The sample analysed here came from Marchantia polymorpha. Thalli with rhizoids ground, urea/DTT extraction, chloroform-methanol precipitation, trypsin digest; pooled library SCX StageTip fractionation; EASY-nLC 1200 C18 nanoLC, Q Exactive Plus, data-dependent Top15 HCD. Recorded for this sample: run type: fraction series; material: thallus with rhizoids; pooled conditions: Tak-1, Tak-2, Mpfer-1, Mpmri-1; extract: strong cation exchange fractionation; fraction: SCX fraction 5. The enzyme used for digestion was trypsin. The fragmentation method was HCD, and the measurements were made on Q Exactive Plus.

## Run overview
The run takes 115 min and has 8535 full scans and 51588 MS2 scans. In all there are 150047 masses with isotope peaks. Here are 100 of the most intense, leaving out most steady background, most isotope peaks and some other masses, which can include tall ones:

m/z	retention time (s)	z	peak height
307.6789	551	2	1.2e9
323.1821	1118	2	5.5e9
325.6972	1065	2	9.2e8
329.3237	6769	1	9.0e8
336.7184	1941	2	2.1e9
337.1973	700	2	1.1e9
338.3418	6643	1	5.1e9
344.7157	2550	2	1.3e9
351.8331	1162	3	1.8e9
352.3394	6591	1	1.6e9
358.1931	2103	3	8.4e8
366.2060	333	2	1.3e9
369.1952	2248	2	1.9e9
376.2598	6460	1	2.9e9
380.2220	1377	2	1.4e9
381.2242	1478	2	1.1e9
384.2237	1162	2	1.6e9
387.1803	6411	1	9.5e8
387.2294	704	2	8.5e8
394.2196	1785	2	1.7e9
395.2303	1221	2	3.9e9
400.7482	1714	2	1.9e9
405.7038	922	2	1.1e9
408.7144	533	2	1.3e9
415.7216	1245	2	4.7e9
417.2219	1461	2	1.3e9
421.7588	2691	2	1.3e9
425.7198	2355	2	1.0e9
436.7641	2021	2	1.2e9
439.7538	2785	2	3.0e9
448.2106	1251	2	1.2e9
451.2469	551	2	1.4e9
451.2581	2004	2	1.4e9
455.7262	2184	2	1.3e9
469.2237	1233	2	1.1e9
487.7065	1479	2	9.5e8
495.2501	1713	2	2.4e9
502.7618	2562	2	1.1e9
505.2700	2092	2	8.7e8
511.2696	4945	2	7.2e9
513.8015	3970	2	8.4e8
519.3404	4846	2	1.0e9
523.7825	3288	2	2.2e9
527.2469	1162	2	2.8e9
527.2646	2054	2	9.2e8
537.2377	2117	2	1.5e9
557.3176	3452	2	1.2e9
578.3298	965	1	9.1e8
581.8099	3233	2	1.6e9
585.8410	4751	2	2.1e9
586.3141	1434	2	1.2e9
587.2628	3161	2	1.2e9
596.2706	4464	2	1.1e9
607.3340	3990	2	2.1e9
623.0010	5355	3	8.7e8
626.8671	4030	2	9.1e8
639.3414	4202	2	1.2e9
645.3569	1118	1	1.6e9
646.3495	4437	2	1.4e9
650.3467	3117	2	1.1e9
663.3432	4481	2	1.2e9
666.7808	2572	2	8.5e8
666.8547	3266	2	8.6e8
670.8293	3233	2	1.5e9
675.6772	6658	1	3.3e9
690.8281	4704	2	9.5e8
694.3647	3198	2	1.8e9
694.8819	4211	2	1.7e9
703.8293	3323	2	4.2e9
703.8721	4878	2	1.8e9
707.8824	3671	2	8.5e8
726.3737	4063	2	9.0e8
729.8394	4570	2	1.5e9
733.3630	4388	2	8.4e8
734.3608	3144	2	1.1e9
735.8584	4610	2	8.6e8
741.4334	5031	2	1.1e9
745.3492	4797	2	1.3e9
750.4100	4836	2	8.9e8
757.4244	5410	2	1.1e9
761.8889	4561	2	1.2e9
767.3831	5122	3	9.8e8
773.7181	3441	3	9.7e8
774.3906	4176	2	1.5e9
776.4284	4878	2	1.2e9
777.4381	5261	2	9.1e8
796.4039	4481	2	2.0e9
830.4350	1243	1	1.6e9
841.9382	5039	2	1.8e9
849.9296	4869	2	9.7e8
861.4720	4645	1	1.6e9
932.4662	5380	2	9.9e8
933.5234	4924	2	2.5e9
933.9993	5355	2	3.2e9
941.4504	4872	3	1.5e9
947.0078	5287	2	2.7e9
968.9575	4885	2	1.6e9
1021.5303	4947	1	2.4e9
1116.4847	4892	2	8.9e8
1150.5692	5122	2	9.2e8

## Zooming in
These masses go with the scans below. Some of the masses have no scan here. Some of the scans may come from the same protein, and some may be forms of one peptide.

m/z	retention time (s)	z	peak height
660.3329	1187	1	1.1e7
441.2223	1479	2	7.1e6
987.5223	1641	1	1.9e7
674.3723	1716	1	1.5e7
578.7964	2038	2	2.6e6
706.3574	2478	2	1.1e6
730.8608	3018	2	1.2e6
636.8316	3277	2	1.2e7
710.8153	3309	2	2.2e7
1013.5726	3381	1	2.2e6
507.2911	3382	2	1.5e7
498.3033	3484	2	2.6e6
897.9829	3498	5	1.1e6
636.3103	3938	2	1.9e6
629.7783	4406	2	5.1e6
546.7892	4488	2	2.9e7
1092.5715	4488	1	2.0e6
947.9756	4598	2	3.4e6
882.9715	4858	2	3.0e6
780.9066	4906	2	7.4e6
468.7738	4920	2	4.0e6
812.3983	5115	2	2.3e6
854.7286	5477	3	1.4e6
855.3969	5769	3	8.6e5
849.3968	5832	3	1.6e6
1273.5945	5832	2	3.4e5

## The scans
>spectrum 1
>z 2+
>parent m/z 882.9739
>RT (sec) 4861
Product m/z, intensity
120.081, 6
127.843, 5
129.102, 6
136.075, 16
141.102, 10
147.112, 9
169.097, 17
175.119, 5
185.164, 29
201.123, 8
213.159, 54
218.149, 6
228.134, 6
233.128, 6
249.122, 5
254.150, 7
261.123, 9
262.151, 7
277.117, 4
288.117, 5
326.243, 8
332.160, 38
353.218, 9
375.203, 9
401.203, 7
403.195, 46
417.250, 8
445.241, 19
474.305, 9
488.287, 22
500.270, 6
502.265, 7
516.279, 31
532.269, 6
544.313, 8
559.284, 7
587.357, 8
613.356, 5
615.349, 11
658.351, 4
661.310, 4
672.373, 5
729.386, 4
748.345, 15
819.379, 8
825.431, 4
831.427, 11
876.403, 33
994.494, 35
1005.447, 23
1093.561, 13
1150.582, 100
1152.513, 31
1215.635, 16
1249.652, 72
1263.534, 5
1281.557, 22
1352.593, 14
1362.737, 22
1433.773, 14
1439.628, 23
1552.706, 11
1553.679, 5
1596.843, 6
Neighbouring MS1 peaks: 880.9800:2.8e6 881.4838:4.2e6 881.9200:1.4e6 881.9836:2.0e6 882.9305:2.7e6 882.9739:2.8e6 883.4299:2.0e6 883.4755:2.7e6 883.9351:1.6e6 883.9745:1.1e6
ID: APYAIVGVYNQDLVSR
Estimated probability: 90%
Competing matches: -
Identified fragments: y1 (175.119) | y2 (262.151) | y4 (474.305) | y7 (831.427) | y8 (994.494) | y9 (1093.561) | y10 (1150.582) | y11 (1249.652) | y12 (1362.737) | y13 (1433.773) | y14 (1596.843) | b2 (169.097) | b3 (332.160) | b4 (403.195) | b5 (516.279) | b6 (615.349) | b7 (672.373) | a2 (141.102) | a4 (375.203) | a5 (488.287) | a6 (587.357) | internal PY-28 (233.128) | internal PY (261.123) | internal PYAI (445.241) | internal PYAIV (544.313) | imm Y (136.075)
Probably mixed in: LVISAEFEGASEENAAK [z=2] - y1 (147.112) | b2 (213.159) | y2 (218.149) | b3 (326.243) | y5 (532.269) | b6 (613.356) | y6 (661.310) | y7 (748.345) | y8 (819.379) | y9 (876.403) | y10 (1005.447) | y11 (1152.513) | y12 (1281.557) | y13 (1352.593) | y14 (1439.628) | y15 (1552.706)

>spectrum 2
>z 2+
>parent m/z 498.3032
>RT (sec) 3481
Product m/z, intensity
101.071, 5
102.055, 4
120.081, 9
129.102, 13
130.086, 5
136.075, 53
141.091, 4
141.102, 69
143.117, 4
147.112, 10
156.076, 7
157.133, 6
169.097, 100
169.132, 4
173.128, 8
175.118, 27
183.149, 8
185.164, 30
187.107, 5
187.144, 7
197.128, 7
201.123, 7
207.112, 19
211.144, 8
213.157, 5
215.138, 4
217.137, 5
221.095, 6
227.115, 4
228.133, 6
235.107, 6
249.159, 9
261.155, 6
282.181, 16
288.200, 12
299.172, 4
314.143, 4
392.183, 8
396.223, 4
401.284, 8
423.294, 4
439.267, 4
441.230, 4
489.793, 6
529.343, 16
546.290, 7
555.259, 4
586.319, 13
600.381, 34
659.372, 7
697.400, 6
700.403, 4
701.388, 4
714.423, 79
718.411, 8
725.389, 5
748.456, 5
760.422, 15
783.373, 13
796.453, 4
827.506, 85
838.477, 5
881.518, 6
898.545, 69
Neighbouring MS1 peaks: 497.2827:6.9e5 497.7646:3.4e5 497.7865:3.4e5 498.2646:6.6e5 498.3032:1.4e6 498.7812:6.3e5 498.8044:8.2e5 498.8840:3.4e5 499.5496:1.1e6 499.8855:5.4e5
ID: PALNAQILR
Estimated probability: 99%
Competing matches: -
Identified fragments: y1 (175.118) | y2 (288.200) | y3 (401.284) | y4 (529.343) | y5 (600.381) | y6 (714.423) | y7 (827.506) | y8 (898.545) | b2 (169.097) | b3 (282.181) | b4 (396.223) | y6-17 (697.400) | y8-17 (881.518) | a2 (141.102) | parent-17^2+ (489.793) | internal LN (228.133) | internal ALN (299.172) | internal NAQ (314.143) | imm Q (101.071)

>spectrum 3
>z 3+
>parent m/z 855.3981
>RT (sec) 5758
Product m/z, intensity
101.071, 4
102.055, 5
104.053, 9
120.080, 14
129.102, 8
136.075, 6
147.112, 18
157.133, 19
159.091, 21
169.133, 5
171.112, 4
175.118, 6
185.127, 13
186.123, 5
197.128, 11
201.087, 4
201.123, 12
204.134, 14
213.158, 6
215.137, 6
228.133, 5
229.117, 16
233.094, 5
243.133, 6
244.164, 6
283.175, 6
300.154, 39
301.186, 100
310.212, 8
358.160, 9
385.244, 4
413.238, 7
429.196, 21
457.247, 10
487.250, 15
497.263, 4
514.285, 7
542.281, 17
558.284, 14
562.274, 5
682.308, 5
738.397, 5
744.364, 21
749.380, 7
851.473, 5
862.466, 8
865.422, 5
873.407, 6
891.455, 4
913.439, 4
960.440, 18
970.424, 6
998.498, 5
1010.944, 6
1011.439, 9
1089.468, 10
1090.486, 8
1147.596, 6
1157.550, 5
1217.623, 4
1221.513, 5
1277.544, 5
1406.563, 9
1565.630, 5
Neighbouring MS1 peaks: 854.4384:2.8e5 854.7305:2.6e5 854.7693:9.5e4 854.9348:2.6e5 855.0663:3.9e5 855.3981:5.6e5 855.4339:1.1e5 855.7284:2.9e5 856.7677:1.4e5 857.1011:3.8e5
ID: ALDLEPVIM(+15.99)SAGEMESEWAGEPGK isolated at M+2
Estimated probability: 60%
Competing matches: ALDLEPVIMSAGEM(+15.99)ESEWAGEPGK isolated at M+2 (prob. 40%)
Same sequence; the site is what is uncertain.
Identified fragments (top candidate): y1 (147.112) | y2 (204.134) | y3 (301.186) | y5 (487.250) | y6 (558.284) | y7 (744.364) | y8 (873.407) | y9 (960.440) | y10 (1089.468) | y13 (1406.563) | y19^2+ (1010.944) | b2 (185.127) | b3 (300.154) | b4 (413.238) | b5 (542.281) | b7 (738.397) | b8 (851.473) | y1-18 (129.102) | y2-18 (186.123) | y3-18 (283.175) | a2 (157.133) | a4 (385.244) | a5 (514.285) | internal PV-28 (169.133) | internal PV (197.128) | internal LD-28 (201.123) | internal VI (213.158) | internal LE-28 (215.137) | internal LD (229.117) | internal LE (243.133) | internal PVI (310.212) | internal DLE (358.160) | internal PVIM(+15.99) (457.247) | imm E (102.055) | imm M (104.053) | imm W (159.091) | y19^2+ M+1 (1011.439)

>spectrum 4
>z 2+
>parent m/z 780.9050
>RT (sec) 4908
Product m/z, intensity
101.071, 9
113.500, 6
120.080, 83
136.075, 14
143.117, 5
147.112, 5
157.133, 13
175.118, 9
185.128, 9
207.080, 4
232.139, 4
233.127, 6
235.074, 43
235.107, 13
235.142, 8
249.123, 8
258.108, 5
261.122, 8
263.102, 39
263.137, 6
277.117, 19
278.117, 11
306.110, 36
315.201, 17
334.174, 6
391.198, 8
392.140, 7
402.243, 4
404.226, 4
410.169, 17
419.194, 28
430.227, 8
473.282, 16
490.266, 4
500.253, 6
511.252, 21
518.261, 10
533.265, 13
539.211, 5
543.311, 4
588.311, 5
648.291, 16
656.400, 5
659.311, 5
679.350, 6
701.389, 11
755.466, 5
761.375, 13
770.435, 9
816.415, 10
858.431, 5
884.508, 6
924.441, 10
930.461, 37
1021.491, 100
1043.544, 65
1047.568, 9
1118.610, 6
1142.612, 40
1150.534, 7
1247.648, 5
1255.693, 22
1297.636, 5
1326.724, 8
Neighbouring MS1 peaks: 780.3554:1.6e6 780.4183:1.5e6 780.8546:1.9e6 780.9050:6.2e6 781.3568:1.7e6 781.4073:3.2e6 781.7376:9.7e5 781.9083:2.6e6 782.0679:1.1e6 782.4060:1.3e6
ID: M(+15.99)SALVINDLDAGLGR
Estimated probability: 99%
Competing matches: -
Identified fragments: y1 (175.118) | y2 (232.139) | y4 (402.243) | y5 (473.282) | y6 (588.311) | y7 (701.389) | y8 (816.415) | y9 (930.461) | y10 (1043.544) | y11 (1142.612) | y12 (1255.693) | y13 (1326.724) | b2 (235.074) | b3 (306.110) | b4 (419.194) | b5 (518.261) | b5-18 (500.253) | a2 (207.080) | a3 (278.117) | a4 (391.198) | a5 (490.266)
Probably mixed in: FDFEPYIDEQTR [z=2] - b2 (263.102) | y3 (404.226) | b3 (410.169) | y4 (533.265) | b4 (539.211) | y5 (648.291) | y6 (761.375) | y7 (924.441) | y8 (1021.491) | y9 (1150.534)

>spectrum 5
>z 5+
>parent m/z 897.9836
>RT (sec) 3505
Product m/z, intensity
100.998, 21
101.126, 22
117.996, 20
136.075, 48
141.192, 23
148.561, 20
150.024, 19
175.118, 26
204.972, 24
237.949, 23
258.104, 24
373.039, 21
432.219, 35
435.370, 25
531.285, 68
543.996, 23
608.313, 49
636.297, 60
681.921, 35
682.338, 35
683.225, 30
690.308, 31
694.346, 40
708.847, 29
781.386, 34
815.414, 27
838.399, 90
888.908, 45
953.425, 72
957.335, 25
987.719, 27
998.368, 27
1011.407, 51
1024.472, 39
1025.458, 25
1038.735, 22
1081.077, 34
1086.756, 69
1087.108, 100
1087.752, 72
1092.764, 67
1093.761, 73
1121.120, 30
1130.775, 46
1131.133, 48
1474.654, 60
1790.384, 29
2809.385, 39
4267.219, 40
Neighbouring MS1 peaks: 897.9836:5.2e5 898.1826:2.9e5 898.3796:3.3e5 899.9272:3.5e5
ID: no confident match

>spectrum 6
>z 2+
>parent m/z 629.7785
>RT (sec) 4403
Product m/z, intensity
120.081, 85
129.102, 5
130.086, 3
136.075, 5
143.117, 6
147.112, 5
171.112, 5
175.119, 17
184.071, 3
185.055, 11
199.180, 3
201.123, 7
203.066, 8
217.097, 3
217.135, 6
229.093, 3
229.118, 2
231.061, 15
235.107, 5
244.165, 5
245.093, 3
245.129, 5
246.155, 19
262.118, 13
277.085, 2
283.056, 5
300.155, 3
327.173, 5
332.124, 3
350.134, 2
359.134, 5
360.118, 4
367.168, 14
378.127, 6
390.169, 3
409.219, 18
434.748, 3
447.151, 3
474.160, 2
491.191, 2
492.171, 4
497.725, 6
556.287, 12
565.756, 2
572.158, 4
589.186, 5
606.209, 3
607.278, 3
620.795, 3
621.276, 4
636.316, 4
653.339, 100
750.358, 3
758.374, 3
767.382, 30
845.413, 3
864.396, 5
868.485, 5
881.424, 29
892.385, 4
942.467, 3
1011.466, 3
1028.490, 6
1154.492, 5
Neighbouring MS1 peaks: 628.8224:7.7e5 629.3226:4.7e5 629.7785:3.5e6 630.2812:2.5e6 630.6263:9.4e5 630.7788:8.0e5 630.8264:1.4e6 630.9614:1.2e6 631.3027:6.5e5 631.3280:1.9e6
ID: DDFNNPFYAR
Estimated probability: 99%
Competing matches: -
Identified fragments: y1 (175.119) | y2 (246.155) | y3 (409.219) | y4 (556.287) | y5 (653.339) | y5^2+ (327.173) | y6 (767.382) | y7 (881.424) | y8 (1028.490) | b2 (231.061) | b3 (378.127) | b4 (492.171) | b5 (606.209) | y5-17 (636.316) | y6-17 (750.358) | y7-17 (864.396) | y8-17 (1011.466) | b3-18 (360.118) | b4-18 (474.160) | b5-17 (589.186) | a2 (203.066) | a3 (350.134) | internal PF-28 (217.135) | internal NN (229.093) | internal YA (235.107) | internal PF (245.129) | internal FN (262.118) | imm F (120.081) | imm Y (136.075)

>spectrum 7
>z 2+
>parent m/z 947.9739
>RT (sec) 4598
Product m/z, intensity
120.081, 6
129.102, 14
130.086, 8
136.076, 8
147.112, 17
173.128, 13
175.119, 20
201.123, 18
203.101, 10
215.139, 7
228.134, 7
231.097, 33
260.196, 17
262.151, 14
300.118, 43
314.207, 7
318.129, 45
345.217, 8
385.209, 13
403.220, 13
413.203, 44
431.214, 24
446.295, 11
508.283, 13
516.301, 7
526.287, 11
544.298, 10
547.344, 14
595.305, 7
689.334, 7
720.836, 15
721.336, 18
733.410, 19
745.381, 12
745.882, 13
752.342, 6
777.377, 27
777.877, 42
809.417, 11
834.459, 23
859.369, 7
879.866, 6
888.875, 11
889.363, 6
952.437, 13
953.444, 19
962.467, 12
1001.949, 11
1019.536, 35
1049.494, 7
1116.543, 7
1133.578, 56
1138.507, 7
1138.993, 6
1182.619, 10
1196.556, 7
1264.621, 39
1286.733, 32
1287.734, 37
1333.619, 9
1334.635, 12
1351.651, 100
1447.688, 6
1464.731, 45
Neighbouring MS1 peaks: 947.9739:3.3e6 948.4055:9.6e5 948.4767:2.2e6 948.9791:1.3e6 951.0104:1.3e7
ID: TESILSMNGQTGETSVLK
Estimated probability: 99%
Competing matches: -
Identified fragments: y1 (147.112) | y2 (260.196) | y4 (446.295) | y5 (547.344) | y7 (733.410) | y8 (834.459) | y10 (1019.536) | y11 (1133.578) | y12 (1264.621) | y13 (1351.651) | y14 (1464.731) | b2 (231.097) | b3 (318.129) | b4 (431.214) | b5 (544.298) | y1-18 (129.102) | y1-17 (130.086) | y11-17 (1116.543) | y13-17 (1334.635) | b3-18 (300.118) | b4-18 (413.203) | b5-18 (526.287) | a2 (203.101) | a4 (403.220) | a5 (516.301) | internal SI-28 (173.128) | internal SI (201.123) | internal SIL (314.207)

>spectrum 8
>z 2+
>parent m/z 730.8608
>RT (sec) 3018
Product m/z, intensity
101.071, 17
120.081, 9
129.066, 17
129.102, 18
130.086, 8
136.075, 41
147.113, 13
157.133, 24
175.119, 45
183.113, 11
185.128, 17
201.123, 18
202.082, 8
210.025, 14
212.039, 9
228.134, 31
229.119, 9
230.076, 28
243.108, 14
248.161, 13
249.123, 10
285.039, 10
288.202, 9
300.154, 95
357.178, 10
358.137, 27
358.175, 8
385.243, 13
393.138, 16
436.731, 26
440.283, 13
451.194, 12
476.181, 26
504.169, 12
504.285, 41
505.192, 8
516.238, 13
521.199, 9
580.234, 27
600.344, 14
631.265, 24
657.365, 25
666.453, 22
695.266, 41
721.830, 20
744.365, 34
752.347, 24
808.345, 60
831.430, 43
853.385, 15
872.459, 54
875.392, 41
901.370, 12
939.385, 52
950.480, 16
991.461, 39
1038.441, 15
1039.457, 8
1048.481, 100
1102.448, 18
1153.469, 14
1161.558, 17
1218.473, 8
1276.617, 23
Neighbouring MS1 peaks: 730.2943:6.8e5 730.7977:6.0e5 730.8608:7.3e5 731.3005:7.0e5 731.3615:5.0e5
ID: IADLGC(+57.02)SSGPNTIR
Estimated probability: 99%
Competing matches: -
Identified fragments: y1 (175.119) | y2 (288.202) | y5 (600.344) | y6 (657.365) | y8 (831.430) | y9 (991.461) | y10 (1048.481) | y11 (1161.558) | b2 (185.128) | b3 (300.154) | a2 (157.133) | internal ADLG (357.178)
Probably mixed in: GANDYMLDEM(+15.99)ER [z=2] - b2 (129.066) | b3 (243.108) | b4 (358.137) | y3 (451.194) | b5 (521.199) | y4 (580.234) | y5 (695.266) | y6 (808.345) | y7 (939.385) | y8 (1102.448)

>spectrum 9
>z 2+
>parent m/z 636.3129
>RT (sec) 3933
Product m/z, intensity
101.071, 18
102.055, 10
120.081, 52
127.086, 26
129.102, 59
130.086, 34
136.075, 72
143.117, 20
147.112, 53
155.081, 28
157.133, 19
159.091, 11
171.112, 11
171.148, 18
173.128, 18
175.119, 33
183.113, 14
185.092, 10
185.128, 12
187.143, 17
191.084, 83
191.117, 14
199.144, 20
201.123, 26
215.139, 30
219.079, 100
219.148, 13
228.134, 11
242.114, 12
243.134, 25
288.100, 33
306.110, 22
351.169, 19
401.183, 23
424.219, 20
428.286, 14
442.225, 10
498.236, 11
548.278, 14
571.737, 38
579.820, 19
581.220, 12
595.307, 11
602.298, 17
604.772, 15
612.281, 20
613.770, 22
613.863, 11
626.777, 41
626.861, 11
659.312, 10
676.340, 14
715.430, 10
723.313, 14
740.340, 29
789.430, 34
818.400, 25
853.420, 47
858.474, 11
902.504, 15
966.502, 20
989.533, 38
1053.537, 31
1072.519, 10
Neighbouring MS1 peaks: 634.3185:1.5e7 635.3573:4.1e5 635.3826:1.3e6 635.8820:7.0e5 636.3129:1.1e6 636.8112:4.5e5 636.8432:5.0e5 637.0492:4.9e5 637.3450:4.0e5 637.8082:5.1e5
ID: M(+15.99)ASILQNFGM(+15.99)K
Estimated probability: 99%
Competing matches: -
Identified fragments: y1 (147.112) | y3 (351.169) | y4 (498.236) | y5 (612.281) | y6 (740.340) | y7 (853.420) | y8 (966.502) | y9 (1053.537) | b2 (219.079) | b3 (306.110) | y1-18 (129.102) | y1-17 (130.086) | y5-64 (548.278) | y6-64 (676.340) | y6-17 (723.313) | y8-64 (902.504) | y9-64 (989.533) | b2-64 (155.081) | b3-64 (242.114) | b3-18 (288.100) | b4-18 (401.183) | a2 (191.084) | imm Q (101.071) | imm F (120.081)

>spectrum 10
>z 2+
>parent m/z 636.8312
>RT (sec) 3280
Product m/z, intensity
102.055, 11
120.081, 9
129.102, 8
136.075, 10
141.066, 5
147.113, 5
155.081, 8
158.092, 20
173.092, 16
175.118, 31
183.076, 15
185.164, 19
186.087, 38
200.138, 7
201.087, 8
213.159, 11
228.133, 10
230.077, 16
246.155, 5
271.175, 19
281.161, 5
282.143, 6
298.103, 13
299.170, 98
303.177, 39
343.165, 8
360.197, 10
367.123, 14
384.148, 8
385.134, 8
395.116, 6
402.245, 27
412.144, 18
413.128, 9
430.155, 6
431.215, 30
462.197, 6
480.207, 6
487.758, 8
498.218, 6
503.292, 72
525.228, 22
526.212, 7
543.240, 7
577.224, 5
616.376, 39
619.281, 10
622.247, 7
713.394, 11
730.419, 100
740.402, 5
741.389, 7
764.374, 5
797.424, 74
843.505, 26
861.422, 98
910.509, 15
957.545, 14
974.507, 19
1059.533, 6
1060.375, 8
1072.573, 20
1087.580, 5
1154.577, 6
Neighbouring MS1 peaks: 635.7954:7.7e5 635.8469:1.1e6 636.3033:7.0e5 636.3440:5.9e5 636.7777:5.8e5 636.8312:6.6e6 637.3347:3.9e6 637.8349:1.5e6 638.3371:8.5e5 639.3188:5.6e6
ID: EADNLNITVGAR
Estimated probability: 99%
Competing matches: -
Identified fragments: y1 (175.118) | y2 (246.155) | y3 (303.177) | y4 (402.245) | y5 (503.292) | y6 (616.376) | y7 (730.419) | y8 (843.505) | y9 (957.545) | y10 (1072.573) | b2 (201.087) | b4 (430.155) | b5 (543.240) | y1-17 (158.092) | y7-17 (713.394) | b2-18 (183.076) | b3-18 (298.103) | b4-18 (412.144) | b4-17 (413.128) | b5-18 (525.228) | b5-17 (526.212) | a1 (102.055) | a2 (173.092) | internal NL-28 (200.138) | internal NL (228.133) | internal DN (230.077)

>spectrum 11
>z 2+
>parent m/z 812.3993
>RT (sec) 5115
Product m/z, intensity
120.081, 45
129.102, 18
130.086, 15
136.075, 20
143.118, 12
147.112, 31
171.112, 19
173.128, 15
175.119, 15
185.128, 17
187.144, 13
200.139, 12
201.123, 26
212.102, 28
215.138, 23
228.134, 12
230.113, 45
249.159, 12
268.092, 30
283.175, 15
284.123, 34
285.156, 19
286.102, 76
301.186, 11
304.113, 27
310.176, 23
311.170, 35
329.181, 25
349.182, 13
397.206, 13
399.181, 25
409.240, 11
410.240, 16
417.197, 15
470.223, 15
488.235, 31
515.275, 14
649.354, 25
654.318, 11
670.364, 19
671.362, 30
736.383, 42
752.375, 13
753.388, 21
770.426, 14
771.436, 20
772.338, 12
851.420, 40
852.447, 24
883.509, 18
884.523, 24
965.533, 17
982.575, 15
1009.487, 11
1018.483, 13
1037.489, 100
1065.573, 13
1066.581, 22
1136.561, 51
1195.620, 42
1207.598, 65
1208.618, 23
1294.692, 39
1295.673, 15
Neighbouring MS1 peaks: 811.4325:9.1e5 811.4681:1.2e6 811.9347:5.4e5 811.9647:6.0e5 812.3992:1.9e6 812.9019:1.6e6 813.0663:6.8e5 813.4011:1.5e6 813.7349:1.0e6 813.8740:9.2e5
ID: DSTIAVWDSPLEYK
Estimated probability: 99%
Competing matches: -
Identified fragments: y1 (147.112) | y2 (310.176) | y5 (649.354) | y6 (736.383) | y7 (851.420) | y8 (1037.489) | y9 (1136.561) | y10 (1207.598) | b3 (304.113) | b4 (417.197) | b5 (488.235) | y1-18 (129.102) | y1-17 (130.086) | b3-18 (286.102) | b4-18 (399.181) | b5-18 (470.223) | imm Y (136.075)

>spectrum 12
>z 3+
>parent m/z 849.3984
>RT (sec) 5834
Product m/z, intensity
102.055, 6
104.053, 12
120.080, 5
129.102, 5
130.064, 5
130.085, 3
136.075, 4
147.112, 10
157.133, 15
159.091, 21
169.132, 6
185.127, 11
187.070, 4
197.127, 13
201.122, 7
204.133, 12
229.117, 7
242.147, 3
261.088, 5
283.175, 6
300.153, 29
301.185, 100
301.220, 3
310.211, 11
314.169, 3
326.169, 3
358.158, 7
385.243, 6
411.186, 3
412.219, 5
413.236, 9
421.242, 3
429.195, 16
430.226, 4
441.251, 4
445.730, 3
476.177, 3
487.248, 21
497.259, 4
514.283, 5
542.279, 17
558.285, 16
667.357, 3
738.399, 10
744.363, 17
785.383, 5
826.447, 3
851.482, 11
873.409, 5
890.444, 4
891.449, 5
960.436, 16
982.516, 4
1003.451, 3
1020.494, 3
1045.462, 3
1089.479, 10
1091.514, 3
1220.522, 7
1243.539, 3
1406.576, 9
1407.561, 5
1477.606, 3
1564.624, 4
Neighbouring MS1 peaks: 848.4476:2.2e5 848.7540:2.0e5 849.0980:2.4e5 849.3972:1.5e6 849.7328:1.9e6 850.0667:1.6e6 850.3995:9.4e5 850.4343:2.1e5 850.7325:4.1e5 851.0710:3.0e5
ID: ALDLEPVIMSAGEMESEWAGEPGK
Estimated probability: 99%
Competing matches: -
Identified fragments: y1 (147.112) | y2 (204.133) | y3 (301.185) | y4 (430.226) | y5 (487.248) | y6 (558.285) | y7 (744.363) | y8 (873.409) | y9 (960.436) | y10 (1089.479) | y11 (1220.522) | y13 (1406.576) | y14 (1477.606) | b2 (185.127) | b3 (300.153) | b4 (413.236) | b5 (542.279) | b7 (738.399) | b8 (851.482) | b9 (982.516) | y1-18 (129.102) | y1-17 (130.085) | y3-18 (283.175) | y4-18 (412.219) | a2 (157.133) | a4 (385.243) | a5 (514.283) | internal PV-28 (169.132) | internal GE (187.070) | internal PV (197.127) | internal LD-28 (201.122) | internal LD (229.117) | internal EM (261.088) | internal PVI (310.211) | internal EPV (326.169) | internal DLE (358.158) | internal PVIM (441.251) | imm E (102.055) | imm M (104.053) | imm W (159.091)

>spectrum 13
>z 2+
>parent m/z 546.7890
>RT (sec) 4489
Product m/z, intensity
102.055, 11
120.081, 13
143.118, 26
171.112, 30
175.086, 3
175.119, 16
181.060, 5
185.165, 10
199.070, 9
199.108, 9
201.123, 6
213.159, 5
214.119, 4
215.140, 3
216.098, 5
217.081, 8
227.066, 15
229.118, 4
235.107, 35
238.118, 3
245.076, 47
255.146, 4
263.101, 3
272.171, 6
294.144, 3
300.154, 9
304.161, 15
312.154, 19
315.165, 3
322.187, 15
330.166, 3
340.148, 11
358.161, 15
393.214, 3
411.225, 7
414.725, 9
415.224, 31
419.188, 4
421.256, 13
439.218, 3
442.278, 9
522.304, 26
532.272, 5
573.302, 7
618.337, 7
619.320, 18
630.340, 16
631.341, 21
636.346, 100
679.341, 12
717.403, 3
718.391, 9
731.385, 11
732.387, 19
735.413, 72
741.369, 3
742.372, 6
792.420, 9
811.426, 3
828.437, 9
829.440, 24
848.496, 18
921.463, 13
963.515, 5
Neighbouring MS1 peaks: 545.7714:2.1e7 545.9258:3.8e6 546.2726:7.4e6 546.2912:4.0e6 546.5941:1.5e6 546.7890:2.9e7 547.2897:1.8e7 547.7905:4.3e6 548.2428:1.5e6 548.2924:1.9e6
ID: EDIVNTVFR
Estimated probability: 99%
Competing matches: -
Identified fragments: y1 (175.119) | y2 (322.187) | y3 (421.256) | y4 (522.304) | y5 (636.346) | y6 (735.413) | y7 (848.496) | b2 (245.076) | b3 (358.161) | y5-18 (618.337) | y5-17 (619.320) | y6-18 (717.403) | y6-17 (718.391) | b2-18 (227.066) | b3-18 (340.148) | b4-18 (439.218) | a1 (102.055) | a2 (217.081) | a3 (330.166) | internal IV-28 (185.165) | internal TV (201.123) | internal IV (213.159) | internal VN (214.119) | internal NT (216.098) | internal DI (229.118) | internal VNT (315.165) | imm F (120.081)
Probably mixed in: DFPTGMGIPR [z=2] - b2 (263.101) | y2 (272.171) | y4 (442.278) | y6 (630.340) | y7 (731.385) | y8 (828.437)

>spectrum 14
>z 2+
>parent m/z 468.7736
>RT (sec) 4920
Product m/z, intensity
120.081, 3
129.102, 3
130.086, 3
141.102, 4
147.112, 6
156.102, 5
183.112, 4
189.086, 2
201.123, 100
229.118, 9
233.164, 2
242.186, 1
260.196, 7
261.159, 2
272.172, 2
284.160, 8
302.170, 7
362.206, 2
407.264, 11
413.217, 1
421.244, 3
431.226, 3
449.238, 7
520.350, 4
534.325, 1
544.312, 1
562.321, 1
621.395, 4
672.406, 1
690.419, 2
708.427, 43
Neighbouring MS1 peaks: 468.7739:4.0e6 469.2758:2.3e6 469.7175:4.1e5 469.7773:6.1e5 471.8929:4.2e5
ID: DISTIFLK
Estimated probability: 99%
Competing matches: -
Identified fragments: y1 (147.112) | y2 (260.196) | y3 (407.264) | y4 (520.350) | y5 (621.395) | y6 (708.427) | b2 (229.118) | y1-18 (129.102) | y1-17 (130.086) | y2-18 (242.186) | y6-18 (690.419) | a2 (201.123) | internal ST (189.086) | internal IF-28 (233.164) | internal IF (261.159) | internal IST-18 (284.160) | internal IST (302.170) | internal TIF (362.206) | internal STIF (449.238) | imm F (120.081)

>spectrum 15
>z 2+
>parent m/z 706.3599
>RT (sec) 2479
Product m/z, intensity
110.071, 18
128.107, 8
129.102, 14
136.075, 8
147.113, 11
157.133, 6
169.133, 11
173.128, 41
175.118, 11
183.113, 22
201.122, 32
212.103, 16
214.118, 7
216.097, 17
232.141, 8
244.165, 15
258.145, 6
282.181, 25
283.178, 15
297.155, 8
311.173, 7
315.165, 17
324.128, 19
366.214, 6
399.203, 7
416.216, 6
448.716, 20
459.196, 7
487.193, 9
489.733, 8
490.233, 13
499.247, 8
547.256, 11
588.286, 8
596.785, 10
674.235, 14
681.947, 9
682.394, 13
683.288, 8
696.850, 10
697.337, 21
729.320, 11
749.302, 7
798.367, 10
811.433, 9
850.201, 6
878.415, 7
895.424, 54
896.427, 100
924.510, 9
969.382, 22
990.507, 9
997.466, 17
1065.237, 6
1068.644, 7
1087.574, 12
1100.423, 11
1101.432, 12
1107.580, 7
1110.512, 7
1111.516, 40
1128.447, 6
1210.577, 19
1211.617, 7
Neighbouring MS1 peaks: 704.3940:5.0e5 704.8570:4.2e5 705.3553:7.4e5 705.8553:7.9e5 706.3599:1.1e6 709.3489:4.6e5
ID: DAHYIEPGVANPK isolated at M+1
Estimated probability: 75%
Competing matches: -
Identified fragments: y1 (147.113) | y2 (244.165) | y7 (682.394) | y8 (811.433) | y9 (924.510) | y10 (1087.574) | b3 (324.128) | b4 (487.193) | b6 (729.320) | y1-18 (129.102) | a4 (459.196) | parent-18^2+ (696.850) | parent-17^2+ (697.337) | imm H (110.071) | imm Y (136.075)

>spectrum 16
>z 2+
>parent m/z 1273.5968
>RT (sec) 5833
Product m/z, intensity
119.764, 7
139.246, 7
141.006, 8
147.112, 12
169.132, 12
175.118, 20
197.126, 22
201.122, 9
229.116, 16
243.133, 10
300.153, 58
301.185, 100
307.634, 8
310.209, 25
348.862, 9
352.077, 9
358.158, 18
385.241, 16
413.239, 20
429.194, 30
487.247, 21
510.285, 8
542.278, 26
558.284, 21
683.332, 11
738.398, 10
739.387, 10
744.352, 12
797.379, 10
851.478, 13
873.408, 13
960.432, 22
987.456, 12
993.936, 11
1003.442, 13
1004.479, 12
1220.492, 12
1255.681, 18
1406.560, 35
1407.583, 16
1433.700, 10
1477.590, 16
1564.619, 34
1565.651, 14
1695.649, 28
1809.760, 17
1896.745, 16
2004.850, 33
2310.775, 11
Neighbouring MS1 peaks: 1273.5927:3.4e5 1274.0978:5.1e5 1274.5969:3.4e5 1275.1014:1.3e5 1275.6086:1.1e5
The same neutral mass as scan 12, in a different charge state and at about the same time. Recurring here: that scan's b7, b8, y1, y3, y5, y6, y8 and y9.
ID: ALDLEPVIMSAGEMESEWAGEPGK
Estimated probability: 90%
Competing matches: -
Identified fragments: y1 (147.112) | y3 (301.185) | y5 (487.247) | y6 (558.284) | y8 (873.408) | y9 (960.432) | b3 (300.153) | b4 (413.239) | b5 (542.278) | b7 (738.398) | b8 (851.478) | y19-18^2+ (993.936) | a4 (385.241) | internal PVI (310.209) | internal DLE (358.158)

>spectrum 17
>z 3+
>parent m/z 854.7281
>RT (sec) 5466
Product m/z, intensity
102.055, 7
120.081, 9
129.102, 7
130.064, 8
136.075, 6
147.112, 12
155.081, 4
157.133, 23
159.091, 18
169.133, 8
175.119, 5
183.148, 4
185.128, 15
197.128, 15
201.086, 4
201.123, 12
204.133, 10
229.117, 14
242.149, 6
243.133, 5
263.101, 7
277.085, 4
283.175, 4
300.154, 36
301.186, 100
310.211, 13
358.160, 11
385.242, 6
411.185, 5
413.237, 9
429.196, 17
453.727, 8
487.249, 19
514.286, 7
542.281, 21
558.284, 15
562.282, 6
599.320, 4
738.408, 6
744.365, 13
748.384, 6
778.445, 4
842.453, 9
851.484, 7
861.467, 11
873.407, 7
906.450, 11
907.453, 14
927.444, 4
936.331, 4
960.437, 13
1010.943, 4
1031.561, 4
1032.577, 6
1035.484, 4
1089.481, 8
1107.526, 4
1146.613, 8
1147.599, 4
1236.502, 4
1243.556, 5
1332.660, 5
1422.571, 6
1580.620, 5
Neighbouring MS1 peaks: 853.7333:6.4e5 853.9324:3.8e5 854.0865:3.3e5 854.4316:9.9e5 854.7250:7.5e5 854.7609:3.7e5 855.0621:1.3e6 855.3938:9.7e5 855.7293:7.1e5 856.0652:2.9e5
Relative to scan 16, the neutral mass is about 15.98 Da heavier. Recurring here: that scan's b5, b8, y1, y3, y5, y6, y8 and y9.
ID: ALDLEPVIMSAGEM(+15.99)ESEWAGEPGK
Estimated probability: 98%
Competing matches: -
Identified fragments: y1 (147.112) | y2 (204.133) | y3 (301.186) | y5 (487.249) | y6 (558.284) | y7 (744.365) | y8 (873.407) | y9 (960.437) | y10 (1089.481) | y13 (1422.571) | y19^2+ (1010.943) | b2 (185.128) | b3 (300.154) | b4 (413.237) | b5 (542.281) | b8 (851.484) | y1-18 (129.102) | y3-18 (283.175) | a2 (157.133) | a4 (385.242) | a5 (514.286) | internal PG (155.081) | internal PV-28 (169.133) | internal PV (197.128) | internal LD-28 (201.123) | internal LD (229.117) | internal LE (243.133) | internal EM(+15.99) (277.085) | internal PVI (310.211) | internal DLE (358.160) | internal PVIMSA (599.320) | imm E (102.055) | imm W (159.091)

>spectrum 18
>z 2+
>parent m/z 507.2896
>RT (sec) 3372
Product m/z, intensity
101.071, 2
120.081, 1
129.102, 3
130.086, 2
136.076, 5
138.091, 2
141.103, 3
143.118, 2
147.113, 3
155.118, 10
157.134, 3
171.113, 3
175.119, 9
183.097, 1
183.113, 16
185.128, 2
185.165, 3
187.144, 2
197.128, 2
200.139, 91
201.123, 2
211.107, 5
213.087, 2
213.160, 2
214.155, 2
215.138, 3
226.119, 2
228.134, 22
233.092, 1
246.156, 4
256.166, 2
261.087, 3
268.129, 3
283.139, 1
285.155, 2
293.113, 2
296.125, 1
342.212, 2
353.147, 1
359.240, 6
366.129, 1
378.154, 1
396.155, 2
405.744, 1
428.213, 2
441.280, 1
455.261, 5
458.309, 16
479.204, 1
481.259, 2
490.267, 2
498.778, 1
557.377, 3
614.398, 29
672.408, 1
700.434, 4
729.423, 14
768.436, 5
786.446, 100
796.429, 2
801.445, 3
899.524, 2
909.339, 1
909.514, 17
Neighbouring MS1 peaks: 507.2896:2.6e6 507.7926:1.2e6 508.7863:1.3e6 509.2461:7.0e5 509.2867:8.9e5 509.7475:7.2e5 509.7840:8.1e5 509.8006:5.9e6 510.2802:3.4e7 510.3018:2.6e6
ID: NLGDGVVLAR
Estimated probability: 99%
Competing matches: -
Identified fragments: y1 (175.119) | y2 (246.156) | y3 (359.240) | y4 (458.309) | y5 (557.377) | y6 (614.398) | y7 (729.423) | y8 (786.446) | y9 (899.524) | b2 (228.134) | b3 (285.155) | y3-17 (342.212) | y4-17 (441.280) | b2-17 (211.107) | b3-17 (268.129) | a2 (200.139) | parent-17^2+ (498.778) | internal LG-28 (143.118) | internal LA-28 (157.134) | internal LG (171.113) | internal LA (185.128) | internal VL-28 (185.165) | internal VL (213.160) | internal GVV (256.166)

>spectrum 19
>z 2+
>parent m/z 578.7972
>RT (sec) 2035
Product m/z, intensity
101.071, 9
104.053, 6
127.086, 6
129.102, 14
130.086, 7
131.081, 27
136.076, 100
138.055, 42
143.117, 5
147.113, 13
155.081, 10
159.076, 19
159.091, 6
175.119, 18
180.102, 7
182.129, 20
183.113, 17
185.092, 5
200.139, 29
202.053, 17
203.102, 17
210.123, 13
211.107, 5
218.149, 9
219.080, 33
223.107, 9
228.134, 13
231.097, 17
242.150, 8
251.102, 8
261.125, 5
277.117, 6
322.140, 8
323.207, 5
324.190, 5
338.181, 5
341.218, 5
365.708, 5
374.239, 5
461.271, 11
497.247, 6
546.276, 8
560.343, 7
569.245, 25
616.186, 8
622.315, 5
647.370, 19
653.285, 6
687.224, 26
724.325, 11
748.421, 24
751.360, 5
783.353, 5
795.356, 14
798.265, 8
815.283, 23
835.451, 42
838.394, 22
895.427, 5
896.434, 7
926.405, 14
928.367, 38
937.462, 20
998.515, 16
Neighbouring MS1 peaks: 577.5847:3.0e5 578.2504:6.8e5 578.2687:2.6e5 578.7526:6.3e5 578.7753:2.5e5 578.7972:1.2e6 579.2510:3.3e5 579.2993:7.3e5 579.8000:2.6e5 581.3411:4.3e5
ID: SAYSTSVSGVAK
Estimated probability: 99%
Competing matches: -
Identified fragments: y1 (147.113) | y2 (218.149) | y4 (374.239) | y5 (461.271) | y6 (560.343) | y7 (647.370) | y7^2+ (324.190) | y8 (748.421) | y9 (835.451) | y10 (998.515) | b2 (159.076) | b3 (322.140) | b8 (783.353) | y1-18 (129.102) | y1-17 (130.086) | y2-18 (200.139) | y8-18^2+ (365.708) | a2 (131.081) | internal GVA (228.134) | imm Y (136.076)
Probably mixed in: AM(+15.99)VSEFEQAK [z=2] - b2 (219.080) | y5 (622.315) | y6 (751.360) | y7 (838.394) | y8 (937.462)

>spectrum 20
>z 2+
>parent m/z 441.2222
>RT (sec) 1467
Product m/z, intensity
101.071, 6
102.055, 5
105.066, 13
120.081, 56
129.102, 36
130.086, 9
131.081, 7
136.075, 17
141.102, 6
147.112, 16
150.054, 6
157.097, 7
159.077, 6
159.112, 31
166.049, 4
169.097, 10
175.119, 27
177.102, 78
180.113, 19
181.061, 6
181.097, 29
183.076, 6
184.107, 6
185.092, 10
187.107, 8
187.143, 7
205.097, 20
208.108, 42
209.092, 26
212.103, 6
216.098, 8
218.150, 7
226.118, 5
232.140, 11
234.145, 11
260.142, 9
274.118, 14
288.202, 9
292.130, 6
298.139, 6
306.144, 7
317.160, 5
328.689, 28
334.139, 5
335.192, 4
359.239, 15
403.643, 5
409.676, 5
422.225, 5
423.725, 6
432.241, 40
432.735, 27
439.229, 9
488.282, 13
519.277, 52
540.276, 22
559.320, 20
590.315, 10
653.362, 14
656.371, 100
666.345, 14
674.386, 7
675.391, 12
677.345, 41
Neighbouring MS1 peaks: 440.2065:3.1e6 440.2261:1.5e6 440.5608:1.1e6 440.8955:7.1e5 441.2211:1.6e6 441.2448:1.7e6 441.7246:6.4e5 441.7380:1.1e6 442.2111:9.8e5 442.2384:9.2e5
ID: GFSAPSTSK
Estimated probability: 99%
Competing matches: -
Identified fragments: y1 (147.112) | y2 (234.145) | y3 (335.192) | y4 (422.225) | y5 (519.277) | y5^2+ (260.142) | y6 (590.315) | y7 (677.345) | b2 (205.097) | b3 (292.130) | y1-18 (129.102) | y1-17 (130.086) | b3-18 (274.118) | a2 (177.102) | internal FSA (306.144) | imm F (120.081)
Probably mixed in: QPPAEALR [z=2] - y1 (175.119) | b2 (226.118) | y2 (288.202) | y3 (359.239) | y4 (488.282) | y5 (559.320) | y6 (656.371)

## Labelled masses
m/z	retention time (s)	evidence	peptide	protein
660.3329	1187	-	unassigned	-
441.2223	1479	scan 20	GFSAPSTSK	Mitochondrial import inner membrane translocase subunit TIM50 (A0A176VPG0)
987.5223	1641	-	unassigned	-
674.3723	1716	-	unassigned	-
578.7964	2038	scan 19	SAYSTSVSGVAK	Mitochondrial import inner membrane translocase subunit TIM50 (A0A176VPG0)
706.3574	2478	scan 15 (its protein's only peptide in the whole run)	DAHYIEPGVANPK isolated at M+1 (uncertain)	Dicer-like protein 4 (A0AAF6BYI6), if the peptide is right (rests on one peptide)
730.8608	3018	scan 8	IADLGC(+57.02)SSGPNTIR	Uncharacterized protein (A0A176VKA9)
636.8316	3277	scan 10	EADNLNITVGAR	Ribulose bisphosphate carboxylase/oxygenase activase, chloroplastic (A0A2R6X7L7)
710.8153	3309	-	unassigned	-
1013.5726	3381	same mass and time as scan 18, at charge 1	NLGDGVVLAR	anthranilate phosphoribosyltransferase (A0AAF6BF29)
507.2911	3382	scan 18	NLGDGVVLAR	anthranilate phosphoribosyltransferase (A0AAF6BF29)
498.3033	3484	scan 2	PALNAQILR	anthranilate phosphoribosyltransferase (A0AAF6BF29)
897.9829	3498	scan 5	unassigned	-
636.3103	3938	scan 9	M(+15.99)ASILQNFGM(+15.99)K	anthranilate phosphoribosyltransferase (A0AAF6BF29)
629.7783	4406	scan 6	DDFNNPFYAR	Uncharacterized protein (A0A176VKA9)
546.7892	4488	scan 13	EDIVNTVFR	Ribulose bisphosphate carboxylase/oxygenase activase, chloroplastic (A0A2R6X7L7)
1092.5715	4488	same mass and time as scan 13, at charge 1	EDIVNTVFR	Ribulose bisphosphate carboxylase/oxygenase activase, chloroplastic (A0A2R6X7L7)
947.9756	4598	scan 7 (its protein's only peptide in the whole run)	TESILSMNGQTGETSVLK	Uncharacterized protein (A0AAF6BN58) (rests on one peptide)
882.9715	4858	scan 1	APYAIVGVYNQDLVSR	anthranilate phosphoribosyltransferase (A0AAF6BF29)
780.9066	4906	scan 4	M(+15.99)SALVINDLDAGLGR	Ribulose bisphosphate carboxylase/oxygenase activase, chloroplastic (A0A2R6X7L7)
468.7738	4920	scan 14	DISTIFLK	Uncharacterized protein (A0A176VKA9)
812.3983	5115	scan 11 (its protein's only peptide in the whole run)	DSTIAVWDSPLEYK	Anaphase-promoting complex subunit 4 WD40 domain-containing protein (A0A176VTW1) (rests on one peptide)
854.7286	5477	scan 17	ALDLEPVIMSAGEM(+15.99)ESEWAGEPGK	Ribulose bisphosphate carboxylase/oxygenase activase, chloroplastic (A0A2R6X7L7)
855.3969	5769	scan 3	ALDLEPVIM(+15.99)SAGEMESEWAGEPGK isolated at M+2 (site uncertain)	Ribulose bisphosphate carboxylase/oxygenase activase, chloroplastic (A0A2R6X7L7)
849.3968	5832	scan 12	ALDLEPVIMSAGEMESEWAGEPGK	Ribulose bisphosphate carboxylase/oxygenase activase, chloroplastic (A0A2R6X7L7)
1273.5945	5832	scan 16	ALDLEPVIMSAGEMESEWAGEPGK	Ribulose bisphosphate carboxylase/oxygenase activase, chloroplastic (A0A2R6X7L7)

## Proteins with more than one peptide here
- Scans 1, 2, 9 and 18: 4 peptides of anthranilate phosphoribosyltransferase (Mp_5g05030, A0AAF6BF29). These scans cover residues 252-278, 332-340 and 370-379 of its 403 residues.
- Scans 3, 4, 10, 12, 13, 16 and 17: 4 peptides of Ribulose bisphosphate carboxylase/oxygenase activase, chloroplastic (MARPO_0031s0065, A0A2R6X7L7). These scans cover residues 139-150, 239-262, 281-295 and 369-377 of its 490 residues.
- Scans 6, 8 and 14: 3 peptides of Uncharacterized protein (AXG93_1219s1050, A0A176VKA9). These scans cover residues 67-80, 268-277 and 299-306 of its 386 residues.
- Scans 19 and 20: 2 peptides of Mitochondrial import inner membrane translocase subunit TIM50 (AXG93_3491s1140, A0A176VPG0). These scans cover residues 141-152 and 170-178 of its 384 residues.